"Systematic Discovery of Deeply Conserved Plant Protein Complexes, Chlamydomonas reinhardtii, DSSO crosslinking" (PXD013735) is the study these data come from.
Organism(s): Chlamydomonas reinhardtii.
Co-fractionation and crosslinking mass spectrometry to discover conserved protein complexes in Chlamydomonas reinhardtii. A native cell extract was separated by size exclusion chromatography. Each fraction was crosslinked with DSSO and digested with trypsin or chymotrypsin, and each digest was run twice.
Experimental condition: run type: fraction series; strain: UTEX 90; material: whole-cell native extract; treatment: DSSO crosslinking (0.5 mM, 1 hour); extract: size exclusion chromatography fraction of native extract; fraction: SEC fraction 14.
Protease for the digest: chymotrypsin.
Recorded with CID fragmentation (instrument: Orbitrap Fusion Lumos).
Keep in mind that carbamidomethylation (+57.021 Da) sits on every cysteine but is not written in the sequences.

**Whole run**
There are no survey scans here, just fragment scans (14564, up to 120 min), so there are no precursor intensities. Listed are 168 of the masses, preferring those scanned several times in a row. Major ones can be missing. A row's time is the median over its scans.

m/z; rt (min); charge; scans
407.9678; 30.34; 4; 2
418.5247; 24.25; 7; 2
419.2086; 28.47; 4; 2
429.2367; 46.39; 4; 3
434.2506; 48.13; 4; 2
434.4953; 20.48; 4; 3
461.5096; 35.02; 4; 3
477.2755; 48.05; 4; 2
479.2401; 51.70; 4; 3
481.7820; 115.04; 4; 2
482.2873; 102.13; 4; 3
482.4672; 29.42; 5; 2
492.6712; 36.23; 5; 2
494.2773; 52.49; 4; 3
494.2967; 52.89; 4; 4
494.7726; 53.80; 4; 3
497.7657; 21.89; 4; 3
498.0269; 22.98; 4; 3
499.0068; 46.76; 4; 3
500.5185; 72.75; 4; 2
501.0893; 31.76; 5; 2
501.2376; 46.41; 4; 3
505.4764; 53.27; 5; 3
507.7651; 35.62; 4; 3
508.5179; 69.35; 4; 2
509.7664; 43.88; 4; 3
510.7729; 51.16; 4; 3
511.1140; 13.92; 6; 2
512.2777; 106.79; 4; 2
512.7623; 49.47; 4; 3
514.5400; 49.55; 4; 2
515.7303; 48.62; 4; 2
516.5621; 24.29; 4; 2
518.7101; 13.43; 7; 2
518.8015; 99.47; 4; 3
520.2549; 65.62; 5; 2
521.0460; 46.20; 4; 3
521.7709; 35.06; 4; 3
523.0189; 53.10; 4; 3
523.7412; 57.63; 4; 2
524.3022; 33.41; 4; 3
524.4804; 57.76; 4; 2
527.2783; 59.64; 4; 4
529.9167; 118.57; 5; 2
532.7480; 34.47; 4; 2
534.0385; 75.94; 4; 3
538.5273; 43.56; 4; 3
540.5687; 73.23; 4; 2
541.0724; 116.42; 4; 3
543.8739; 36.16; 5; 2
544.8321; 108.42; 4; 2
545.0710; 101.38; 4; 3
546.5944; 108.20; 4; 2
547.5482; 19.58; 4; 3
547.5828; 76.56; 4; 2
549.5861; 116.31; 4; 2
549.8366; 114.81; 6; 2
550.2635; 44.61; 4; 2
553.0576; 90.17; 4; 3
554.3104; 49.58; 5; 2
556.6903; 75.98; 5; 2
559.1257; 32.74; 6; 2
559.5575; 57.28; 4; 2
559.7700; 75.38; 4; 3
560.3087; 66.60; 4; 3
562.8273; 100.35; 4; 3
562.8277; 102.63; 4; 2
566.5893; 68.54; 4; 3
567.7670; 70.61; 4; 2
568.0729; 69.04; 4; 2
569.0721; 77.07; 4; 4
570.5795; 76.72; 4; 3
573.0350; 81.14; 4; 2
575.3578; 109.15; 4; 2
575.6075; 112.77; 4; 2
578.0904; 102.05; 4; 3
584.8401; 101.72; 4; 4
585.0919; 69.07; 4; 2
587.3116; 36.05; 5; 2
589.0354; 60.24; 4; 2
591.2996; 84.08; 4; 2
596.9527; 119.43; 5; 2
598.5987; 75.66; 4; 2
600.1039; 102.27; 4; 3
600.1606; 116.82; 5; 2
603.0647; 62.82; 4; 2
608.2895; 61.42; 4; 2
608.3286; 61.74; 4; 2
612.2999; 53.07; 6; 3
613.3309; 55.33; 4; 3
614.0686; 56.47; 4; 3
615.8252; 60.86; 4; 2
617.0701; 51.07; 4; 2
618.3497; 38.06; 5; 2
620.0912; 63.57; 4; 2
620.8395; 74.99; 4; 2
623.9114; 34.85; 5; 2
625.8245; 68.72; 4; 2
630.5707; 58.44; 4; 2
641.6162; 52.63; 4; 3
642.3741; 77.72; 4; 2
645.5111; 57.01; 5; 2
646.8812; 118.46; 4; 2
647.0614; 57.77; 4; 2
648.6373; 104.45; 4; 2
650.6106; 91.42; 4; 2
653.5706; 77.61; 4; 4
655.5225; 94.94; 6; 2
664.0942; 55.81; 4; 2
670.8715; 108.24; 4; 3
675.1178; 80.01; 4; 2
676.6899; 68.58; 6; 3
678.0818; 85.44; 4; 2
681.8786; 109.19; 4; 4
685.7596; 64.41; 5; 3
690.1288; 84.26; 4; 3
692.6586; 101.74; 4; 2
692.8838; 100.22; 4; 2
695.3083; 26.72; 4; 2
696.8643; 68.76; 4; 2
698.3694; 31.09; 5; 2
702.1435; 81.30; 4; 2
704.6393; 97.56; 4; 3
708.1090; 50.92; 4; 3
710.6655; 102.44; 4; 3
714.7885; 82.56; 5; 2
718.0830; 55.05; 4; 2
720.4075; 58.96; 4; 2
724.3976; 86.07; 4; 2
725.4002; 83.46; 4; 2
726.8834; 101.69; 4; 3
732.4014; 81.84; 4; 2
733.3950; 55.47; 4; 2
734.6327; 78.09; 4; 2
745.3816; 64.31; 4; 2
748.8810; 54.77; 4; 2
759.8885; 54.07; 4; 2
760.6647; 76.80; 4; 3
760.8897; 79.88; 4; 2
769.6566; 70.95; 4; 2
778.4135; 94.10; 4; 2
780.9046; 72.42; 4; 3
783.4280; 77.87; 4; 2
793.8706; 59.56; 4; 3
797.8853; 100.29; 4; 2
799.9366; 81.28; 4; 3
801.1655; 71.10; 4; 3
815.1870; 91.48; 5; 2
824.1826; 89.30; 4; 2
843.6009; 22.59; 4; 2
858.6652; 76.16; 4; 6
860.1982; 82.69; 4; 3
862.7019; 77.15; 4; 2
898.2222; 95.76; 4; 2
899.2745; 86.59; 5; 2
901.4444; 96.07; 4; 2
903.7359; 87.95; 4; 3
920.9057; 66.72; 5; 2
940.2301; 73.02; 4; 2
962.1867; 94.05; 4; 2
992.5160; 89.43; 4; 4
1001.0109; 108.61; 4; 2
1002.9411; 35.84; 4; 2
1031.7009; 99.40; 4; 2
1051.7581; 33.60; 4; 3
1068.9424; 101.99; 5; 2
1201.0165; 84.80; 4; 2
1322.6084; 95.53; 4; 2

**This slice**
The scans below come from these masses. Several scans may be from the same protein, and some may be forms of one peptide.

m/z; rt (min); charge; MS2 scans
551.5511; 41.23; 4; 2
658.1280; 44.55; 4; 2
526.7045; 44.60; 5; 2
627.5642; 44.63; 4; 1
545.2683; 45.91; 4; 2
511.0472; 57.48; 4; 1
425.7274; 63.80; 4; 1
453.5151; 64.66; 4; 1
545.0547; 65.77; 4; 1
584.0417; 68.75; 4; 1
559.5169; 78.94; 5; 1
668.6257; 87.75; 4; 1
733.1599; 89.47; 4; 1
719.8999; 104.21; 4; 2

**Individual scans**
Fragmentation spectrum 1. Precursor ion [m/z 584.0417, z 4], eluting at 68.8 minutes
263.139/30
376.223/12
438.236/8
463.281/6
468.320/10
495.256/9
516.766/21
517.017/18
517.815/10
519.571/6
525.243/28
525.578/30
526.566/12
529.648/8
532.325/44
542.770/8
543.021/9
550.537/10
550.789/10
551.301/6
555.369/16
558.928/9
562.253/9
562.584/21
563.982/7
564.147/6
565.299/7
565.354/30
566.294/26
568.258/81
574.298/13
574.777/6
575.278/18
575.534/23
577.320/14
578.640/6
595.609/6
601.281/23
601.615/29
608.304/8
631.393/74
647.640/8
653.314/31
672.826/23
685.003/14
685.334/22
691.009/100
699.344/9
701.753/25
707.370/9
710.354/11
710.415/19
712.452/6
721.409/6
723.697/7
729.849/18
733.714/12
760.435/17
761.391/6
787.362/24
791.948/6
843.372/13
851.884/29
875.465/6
Fragment ions:
263.139	y2 +PF
376.223	y3 +L
532.325	y4 +R
631.393	y5 +V
760.435	y6 +E
875.465	y7 +D
438.236	y7++
495.256	y8++ +N
608.304	b10++
672.826	b11++ +E
729.849	b12++ +N
787.362	b13++ +D
525.243	b13+++
851.884	b14++ +E
568.258	b14+++
601.281	b15+++ +V
653.314	b16+++ +R
691.009	b17+++ +L
843.372	b14-NH3++
525.578	b13+++ iso1
601.615	b15+++ iso1
Candidate sequences:
1) KERLPDDM[Oxidation]LTENDEVRLPF (0.90)
Source protein: ATP-dependent Clp protease proteolytic subunit (CHLRE_07g331500v5, A8IH07)

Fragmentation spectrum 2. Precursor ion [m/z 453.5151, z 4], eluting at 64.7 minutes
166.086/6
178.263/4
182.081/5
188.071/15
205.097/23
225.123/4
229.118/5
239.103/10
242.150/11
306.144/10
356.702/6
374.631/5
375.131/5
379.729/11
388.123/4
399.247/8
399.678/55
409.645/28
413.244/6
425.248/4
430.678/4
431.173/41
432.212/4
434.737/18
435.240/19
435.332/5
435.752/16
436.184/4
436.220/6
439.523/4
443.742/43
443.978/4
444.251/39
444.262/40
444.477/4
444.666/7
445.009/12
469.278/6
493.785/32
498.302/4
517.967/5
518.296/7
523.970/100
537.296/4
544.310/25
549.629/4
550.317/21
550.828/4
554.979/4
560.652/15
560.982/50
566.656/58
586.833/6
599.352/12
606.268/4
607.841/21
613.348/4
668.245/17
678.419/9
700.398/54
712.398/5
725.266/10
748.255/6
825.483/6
Fragment ions:
379.729	y7++
444.251	y8++ +E
493.785	y9++ +V
607.841	y11++ +DL
523.970	y14+++ +NLK
566.656	y15+++ +Q
242.150	b2 +LQ
469.278	b4 +NL
712.398	b6 +KD
356.702	b6++
825.483	b7 +L
413.244	b7++
560.652	b15+++
225.123	b2-NH3
518.296	b9-H2O++
Candidate sequences:
1) LQNLKDLVEAERAAKL (0.99)
Source protein: Dynein regulatory complex protein 11 (DRC11, A8IHT2)

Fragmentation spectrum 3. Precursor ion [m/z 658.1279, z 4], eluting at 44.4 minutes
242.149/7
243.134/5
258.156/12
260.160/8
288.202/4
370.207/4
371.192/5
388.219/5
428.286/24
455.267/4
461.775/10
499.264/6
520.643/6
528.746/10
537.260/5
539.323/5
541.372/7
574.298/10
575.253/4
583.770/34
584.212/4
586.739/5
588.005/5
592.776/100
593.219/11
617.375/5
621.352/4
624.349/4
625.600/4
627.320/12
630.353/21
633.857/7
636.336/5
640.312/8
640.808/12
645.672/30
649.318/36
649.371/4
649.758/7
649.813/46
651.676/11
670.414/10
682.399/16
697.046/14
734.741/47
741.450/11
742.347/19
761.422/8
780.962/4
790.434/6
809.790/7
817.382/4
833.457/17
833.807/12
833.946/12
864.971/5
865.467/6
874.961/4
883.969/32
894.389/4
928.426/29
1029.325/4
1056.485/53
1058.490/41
Fragment ions:
428.286	y4
541.372	y5 +L
670.414	y6 +E
741.450	y7 +A
633.857	y13++
682.399	b13++
455.267	b13+++
520.643	b15+++ +PV
630.353	b19+++
697.046	b21+++ +AE
734.741	b22+++ +L
809.790	b24+++ +PK
624.349	b12-NH3++
242.149	internal GLA
371.192	internal GLAE
Candidate sequences:
1) AVPRRRSGLAEAVPVGGSQAELPKAL (0.90)
Source protein: Uncharacterized protein (CHLRE_09g396800v5, A0A2K3DD56)

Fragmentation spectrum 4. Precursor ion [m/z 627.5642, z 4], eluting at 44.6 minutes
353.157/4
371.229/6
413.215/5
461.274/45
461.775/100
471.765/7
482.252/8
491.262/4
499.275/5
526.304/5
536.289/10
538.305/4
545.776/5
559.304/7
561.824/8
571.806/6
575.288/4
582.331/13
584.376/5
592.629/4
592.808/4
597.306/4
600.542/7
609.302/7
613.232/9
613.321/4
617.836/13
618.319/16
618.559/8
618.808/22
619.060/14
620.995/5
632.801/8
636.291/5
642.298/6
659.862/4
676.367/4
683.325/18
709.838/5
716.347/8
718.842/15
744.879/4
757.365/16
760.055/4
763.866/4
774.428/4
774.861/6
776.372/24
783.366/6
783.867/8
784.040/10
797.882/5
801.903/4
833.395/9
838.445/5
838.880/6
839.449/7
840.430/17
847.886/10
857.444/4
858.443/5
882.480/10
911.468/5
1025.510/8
Fragment ions:
482.252	y8++
575.288	y10++ +AD
632.801	y11++ +D
683.325	y12++ +T
718.842	y13++ +A
783.366	y14++ +E
847.886	y15++ +E
584.376	b5
471.765	b8++ +TQE
536.289	b9++ +E
571.806	b10++ +A
709.838	y13-H2O++
838.880	y15-H2O++
613.321	b11-H2O++
763.866	b14-H2O++
783.867	y14++ iso1
Candidate sequences:
1) KITLQTQEEATDADM[Oxidation]RDVRASL (0.90)
Source protein: Glucose-6-phosphate 1-epimerase (CHLRE_05g234651v5, A0A2K3DSM7)

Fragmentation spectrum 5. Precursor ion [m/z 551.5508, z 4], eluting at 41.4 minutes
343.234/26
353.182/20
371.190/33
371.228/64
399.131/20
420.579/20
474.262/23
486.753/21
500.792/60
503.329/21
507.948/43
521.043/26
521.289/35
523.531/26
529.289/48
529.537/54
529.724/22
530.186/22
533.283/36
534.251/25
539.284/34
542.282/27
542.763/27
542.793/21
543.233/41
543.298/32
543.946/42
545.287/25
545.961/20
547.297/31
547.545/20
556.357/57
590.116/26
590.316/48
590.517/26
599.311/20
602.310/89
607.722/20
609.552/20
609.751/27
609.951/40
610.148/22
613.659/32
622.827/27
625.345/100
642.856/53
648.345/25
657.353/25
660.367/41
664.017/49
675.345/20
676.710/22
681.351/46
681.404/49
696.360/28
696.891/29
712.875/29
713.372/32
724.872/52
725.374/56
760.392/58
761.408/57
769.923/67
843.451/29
Fragment ions:
503.329	y4
500.792	y9++
622.827	y11++ +ED
696.360	y12++ +F
724.872	y13++ +G
760.392	y14++ +A
556.357	b5
602.310	b11++
547.297	prec-NH3++++
547.545	prec-NH3++++ iso1
725.374	y13++ iso1
Candidate sequences:
1) RSLAKQAGFEDPATEVSKRL (0.90)
Source protein: Uncharacterized protein (CHLRE_13g581600v5, A8HTX7)

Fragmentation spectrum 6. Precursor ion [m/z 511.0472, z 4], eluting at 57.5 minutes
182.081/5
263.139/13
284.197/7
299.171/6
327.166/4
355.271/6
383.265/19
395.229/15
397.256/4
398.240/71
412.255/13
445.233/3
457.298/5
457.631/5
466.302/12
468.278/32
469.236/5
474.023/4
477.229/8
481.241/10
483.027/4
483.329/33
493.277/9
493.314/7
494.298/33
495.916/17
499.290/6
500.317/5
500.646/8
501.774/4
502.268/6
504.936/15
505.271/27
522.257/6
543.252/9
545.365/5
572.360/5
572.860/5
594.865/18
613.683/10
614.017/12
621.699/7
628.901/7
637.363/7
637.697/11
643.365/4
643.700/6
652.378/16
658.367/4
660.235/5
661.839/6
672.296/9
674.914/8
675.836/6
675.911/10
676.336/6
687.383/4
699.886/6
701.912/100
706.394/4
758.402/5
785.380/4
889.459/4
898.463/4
Fragment ions:
545.365	y5
572.360	y10++
628.901	y11++ +L
457.298	y12+++ +L
500.317	y13+++ +E
543.252	b5
672.296	b6 +E
785.380	b7 +L
898.463	b8 +L
613.683	b16+++
637.363	b17+++ +A
505.271	b9-NH3++
457.631	y12+++ iso1
572.860	y10++ iso1
614.017	b16+++ iso1
637.697	b17+++ iso1
Candidate sequences:
1) RADAEELLKENVKITKAL (0.90)
Source protein: Oxygen-evolving enhancer protein 1, chloroplastic (PSBO, P12853)

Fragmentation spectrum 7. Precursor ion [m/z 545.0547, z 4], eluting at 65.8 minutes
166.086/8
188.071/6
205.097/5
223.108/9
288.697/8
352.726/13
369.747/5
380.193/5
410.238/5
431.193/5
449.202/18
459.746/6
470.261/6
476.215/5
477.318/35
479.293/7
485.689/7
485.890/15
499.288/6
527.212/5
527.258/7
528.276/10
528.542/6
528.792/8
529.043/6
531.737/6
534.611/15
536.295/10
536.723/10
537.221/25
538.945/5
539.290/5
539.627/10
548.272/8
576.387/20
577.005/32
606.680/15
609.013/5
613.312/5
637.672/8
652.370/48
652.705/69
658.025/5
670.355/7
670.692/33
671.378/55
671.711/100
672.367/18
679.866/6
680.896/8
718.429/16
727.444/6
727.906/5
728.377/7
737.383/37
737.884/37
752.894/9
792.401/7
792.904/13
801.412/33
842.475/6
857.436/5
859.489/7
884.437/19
Fragment ions:
166.086	y1 +F
223.108	y2 +G
449.202	y4 +PE
548.272	y5 +V
679.866	y13++
737.383	y14++ +D
801.412	y15++ +Q
534.611	y15+++
477.318	b4
576.387	b5 +V
288.697	b5++
352.726	b6++ +Q
410.238	b7++ +D
577.005	b16+++
652.370	b18+++ +PE
671.378	b19+++ +G
205.097	y2-H2O
431.193	y4-H2O
842.475	y8-H2O
728.377	y14-H2O++
792.401	y15-H2O++
792.904	y15-NH3++
652.705	b18+++ iso1
671.711	b19+++ iso1
737.884	y14++ iso1
Candidate sequences:
1) HLIIVQDGDPTKKIAVPEGF (0.90)
Source protein: UDP-arabinopyranose mutase (EZY11, A2PZC2)

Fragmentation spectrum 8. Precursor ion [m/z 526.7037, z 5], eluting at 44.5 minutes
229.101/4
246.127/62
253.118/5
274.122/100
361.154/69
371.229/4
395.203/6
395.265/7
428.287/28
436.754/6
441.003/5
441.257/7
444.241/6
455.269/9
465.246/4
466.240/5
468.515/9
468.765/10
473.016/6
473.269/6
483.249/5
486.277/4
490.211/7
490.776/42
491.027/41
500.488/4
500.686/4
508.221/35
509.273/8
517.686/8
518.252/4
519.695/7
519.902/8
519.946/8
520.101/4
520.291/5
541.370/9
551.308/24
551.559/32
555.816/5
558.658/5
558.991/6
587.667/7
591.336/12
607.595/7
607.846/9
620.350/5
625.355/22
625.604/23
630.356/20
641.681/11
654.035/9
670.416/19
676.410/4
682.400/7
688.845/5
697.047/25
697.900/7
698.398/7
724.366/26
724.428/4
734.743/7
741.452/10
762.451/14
Same neutral mass as scan 3, at another charge and at about the same time. The peaks in common include that scan's b13+++, b19+++, b21+++, b22+++, y4, y5, y6 and y7.
Fragment ions:
428.287	y4
541.370	y5 +L
670.416	y6 +E
741.452	y7 +A
371.229	y7++
682.400	b13++
455.269	b13+++
558.658	b17+++
587.667	b18+++ +S
630.356	b19+++ +Q
654.035	b20+++ +A
697.047	b21+++ +E
734.743	b22+++ +L
724.428	y7-NH3
558.991	b17+++ iso1
Candidate sequences:
1) AVPRRRSGLAEAVPVGGSQAELPKAL (0.90)
Source protein: Uncharacterized protein (CHLRE_09g396800v5, A0A2K3DD56)

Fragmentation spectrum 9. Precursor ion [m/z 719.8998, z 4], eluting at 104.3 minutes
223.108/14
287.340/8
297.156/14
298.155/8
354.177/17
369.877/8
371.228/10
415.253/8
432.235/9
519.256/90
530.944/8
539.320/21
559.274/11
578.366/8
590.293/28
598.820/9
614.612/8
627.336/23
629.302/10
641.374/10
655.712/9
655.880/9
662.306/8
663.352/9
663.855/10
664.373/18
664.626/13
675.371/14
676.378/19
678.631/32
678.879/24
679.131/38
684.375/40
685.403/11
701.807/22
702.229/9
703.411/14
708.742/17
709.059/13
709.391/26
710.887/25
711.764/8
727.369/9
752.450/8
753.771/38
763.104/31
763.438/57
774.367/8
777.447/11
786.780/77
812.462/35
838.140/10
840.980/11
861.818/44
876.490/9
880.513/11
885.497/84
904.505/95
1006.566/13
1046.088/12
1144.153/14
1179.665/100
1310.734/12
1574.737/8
Fragment ions:
223.108	y2 +GF
519.256	y6
590.293	y7 +A
598.820	y13++
627.336	y14++ +G
727.369	y16++ +EA
655.880	b12++
812.462	b15++ +IEA
840.980	b16++ +G
876.490	b17++ +A
1046.088	b20++ +KPN
1144.153	b22++ +PV
763.104	b22+++
1179.665	b23++ +A
786.780	b23+++
838.140	b25+++ +PG
861.818	b26+++ +A
885.497	b27+++ +A
904.505	b28+++ +G
703.411	b13-H2O++
297.156	internal APGA
354.177	internal PGAAG
371.228	internal ELK
763.438	b22+++ iso1
Candidate sequences:
1) LLADVVVTELKEIEAGAKPNPVAPGAAGF (0.90)
Source protein: RuBisCO large subunit-binding protein subunit beta-1 (Q42693)

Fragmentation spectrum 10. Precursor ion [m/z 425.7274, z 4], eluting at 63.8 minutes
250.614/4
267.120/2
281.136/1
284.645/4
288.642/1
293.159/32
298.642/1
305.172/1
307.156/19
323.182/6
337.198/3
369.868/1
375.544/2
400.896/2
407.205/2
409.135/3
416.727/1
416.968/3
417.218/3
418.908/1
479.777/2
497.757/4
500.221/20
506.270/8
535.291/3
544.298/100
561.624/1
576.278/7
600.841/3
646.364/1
Fragment ions:
576.278	y5
288.642	y5++
479.777	y8++ +RIL
544.298	y9++ +E
600.841	y10++ +I
400.896	y10+++
500.221	b4
250.614	b4++
307.156	b5++ +I
506.270	b8++ +ERI
375.544	b9+++ +L
535.291	y9-H2O++
298.642	b5-NH3++
497.757	b8-NH3++
Candidate sequences:
1) NRNDIERILGDKAW (0.90)
Source protein: UDP-arabinopyranose mutase (EZY11, A2PZC2)

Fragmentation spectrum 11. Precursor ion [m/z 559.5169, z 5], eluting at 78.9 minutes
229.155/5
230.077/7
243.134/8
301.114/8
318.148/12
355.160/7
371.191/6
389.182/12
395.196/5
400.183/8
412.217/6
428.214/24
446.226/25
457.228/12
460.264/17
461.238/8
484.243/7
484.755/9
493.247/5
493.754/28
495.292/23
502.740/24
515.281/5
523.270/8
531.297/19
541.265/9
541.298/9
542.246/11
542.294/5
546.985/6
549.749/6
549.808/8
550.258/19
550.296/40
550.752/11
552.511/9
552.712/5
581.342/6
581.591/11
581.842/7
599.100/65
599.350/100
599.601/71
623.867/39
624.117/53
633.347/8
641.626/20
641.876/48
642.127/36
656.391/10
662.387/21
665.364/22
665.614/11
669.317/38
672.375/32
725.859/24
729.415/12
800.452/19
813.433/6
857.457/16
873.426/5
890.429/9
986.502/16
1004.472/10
Fragment ions: -
Candidate sequences: unidentified

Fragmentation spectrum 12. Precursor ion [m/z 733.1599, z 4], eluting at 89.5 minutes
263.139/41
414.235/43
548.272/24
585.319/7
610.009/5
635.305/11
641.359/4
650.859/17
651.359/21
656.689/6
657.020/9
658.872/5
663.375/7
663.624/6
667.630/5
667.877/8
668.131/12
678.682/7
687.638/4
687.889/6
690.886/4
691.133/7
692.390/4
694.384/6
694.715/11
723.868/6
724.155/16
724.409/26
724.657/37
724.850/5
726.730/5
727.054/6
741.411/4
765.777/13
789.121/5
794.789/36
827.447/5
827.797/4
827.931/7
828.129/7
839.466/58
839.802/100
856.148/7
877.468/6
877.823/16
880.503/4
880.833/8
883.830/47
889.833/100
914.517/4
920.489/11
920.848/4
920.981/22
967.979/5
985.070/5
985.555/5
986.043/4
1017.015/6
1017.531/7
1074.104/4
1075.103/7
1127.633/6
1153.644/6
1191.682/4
Fragment ions:
263.139	y2 +PF
548.272	y5 +PST
635.305	y6 +S
741.411	y13++
1074.104	y19++
839.466	y23+++
414.235	b4
765.777	b21+++
1191.682	b22++ +S
794.789	b22+++
856.148	b24+++ +PS
889.833	b25+++ +T
839.802	y23+++ iso1
Candidate sequences:
1) VAKDPSGKPINVLEQHIKNLLSPSTPF (0.90)
Source protein: UDP-arabinopyranose mutase (EZY11, A2PZC2)

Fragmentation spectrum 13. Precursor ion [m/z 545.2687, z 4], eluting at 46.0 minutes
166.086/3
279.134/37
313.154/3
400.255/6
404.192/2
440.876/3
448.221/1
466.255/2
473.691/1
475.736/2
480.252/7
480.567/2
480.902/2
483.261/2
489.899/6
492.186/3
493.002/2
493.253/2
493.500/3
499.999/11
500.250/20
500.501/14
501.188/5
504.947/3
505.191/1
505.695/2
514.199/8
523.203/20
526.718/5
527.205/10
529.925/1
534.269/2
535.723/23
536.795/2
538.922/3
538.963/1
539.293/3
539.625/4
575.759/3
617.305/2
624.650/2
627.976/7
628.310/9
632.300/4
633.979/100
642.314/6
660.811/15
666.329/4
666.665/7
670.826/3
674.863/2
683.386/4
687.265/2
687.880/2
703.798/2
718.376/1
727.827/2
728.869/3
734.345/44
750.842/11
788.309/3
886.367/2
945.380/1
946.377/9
Fragment ions:
279.134	y2 +PY
448.221	y8++
642.314	b11++
670.826	b12++ +G
750.842	b13++ +C
633.979	b17+++
666.329	b18+++ +P
400.255	internal KTGL
666.665	b18+++ iso1
Candidate sequences:
1) CTKVICDHLGVGCKTGLPY (0.75)
2) none of these (0.25)
Source protein: UDP-arabinopyranose mutase (EZY11, A2PZC2), if the peptide is right

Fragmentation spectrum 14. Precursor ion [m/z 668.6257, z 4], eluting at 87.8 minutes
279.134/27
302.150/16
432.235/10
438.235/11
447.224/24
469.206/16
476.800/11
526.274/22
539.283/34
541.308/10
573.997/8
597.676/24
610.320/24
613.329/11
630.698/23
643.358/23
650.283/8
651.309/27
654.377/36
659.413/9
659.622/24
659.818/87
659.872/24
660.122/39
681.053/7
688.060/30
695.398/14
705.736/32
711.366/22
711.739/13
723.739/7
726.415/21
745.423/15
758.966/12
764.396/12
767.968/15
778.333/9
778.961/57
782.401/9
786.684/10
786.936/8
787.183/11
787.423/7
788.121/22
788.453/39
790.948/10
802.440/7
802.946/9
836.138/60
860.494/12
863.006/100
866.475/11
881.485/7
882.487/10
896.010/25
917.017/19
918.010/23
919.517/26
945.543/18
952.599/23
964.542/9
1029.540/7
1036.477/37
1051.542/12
Fragment ions:
438.235	y4
539.283	y5 +T
610.320	y6 +A
711.366	y7 +T
782.401	y8 +A
541.308	y16+++
613.329	b7
726.415	b8 +L
860.494	b17++
573.997	b17+++
896.010	b18++ +A
597.676	b18+++
945.543	b19++ +V
630.698	b19+++
654.377	b20+++ +A
688.060	b21+++ +T
711.739	b22+++ +A
745.423	b23+++ +T
788.121	b24+++ +K
836.138	b26+++ +GS
764.396	y8-H2O
695.398	y14-H2O++
866.475	y17-H2O++
964.542	y19-H2O++
802.440	b16-NH3++
788.453	b24+++ iso1
802.946	b16-NH3++ iso1
Candidate sequences:
1) GGKELGALPVQDVISRVAVATATKGSF (0.99)
Source protein: threonine--tRNA ligase (CHLRE_10g421600v5, A0A2K3D985)

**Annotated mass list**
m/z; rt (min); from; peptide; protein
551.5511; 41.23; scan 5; RSLAKQAGFEDPATEVSKRL; Uncharacterized protein (A8HTX7)
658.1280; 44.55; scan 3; AVPRRRSGLAEAVPVGGSQAELPKAL; Uncharacterized protein (A0A2K3DD56)
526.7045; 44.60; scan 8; AVPRRRSGLAEAVPVGGSQAELPKAL; Uncharacterized protein (A0A2K3DD56)
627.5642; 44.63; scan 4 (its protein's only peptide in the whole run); KITLQTQEEATDADM[Oxidation]RDVRASL; Glucose-6-phosphate 1-epimerase (A0A2K3DSM7) (rests on one peptide)
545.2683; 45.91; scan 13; CTKVICDHLGVGCKTGLPY (uncertain); EZY11, if the peptide is right
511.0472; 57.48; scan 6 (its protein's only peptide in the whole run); RADAEELLKENVKITKAL; PSBO (rests on one peptide)
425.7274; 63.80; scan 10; NRNDIERILGDKAW; EZY11
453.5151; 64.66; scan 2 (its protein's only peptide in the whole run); LQNLKDLVEAERAAKL; DRC11 (rests on one peptide)
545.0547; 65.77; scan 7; HLIIVQDGDPTKKIAVPEGF; EZY11
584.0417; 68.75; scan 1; KERLPDDM[Oxidation]LTENDEVRLPF; ATP-dependent Clp protease proteolytic subunit (A8IH07)
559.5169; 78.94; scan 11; unlabelled; -
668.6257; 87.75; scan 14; GGKELGALPVQDVISRVAVATATKGSF; threonine--tRNA ligase (A0A2K3D985)
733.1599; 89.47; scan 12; VAKDPSGKPINVLEQHIKNLLSPSTPF; EZY11
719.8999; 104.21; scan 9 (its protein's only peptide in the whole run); LLADVVVTELKEIEAGAKPNPVAPGAAGF; RuBisCO large subunit-binding protein subunit beta-1 (Q42693) (rests on one peptide)

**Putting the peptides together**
- Scans 7, 10 and 12: 3 peptides of UDP-arabinopyranose mutase (EZY11, A2PZC2). These scans cover residues 33-52, 58-71 and 102-128 of its 344 residues. Scan 13 may belong here too.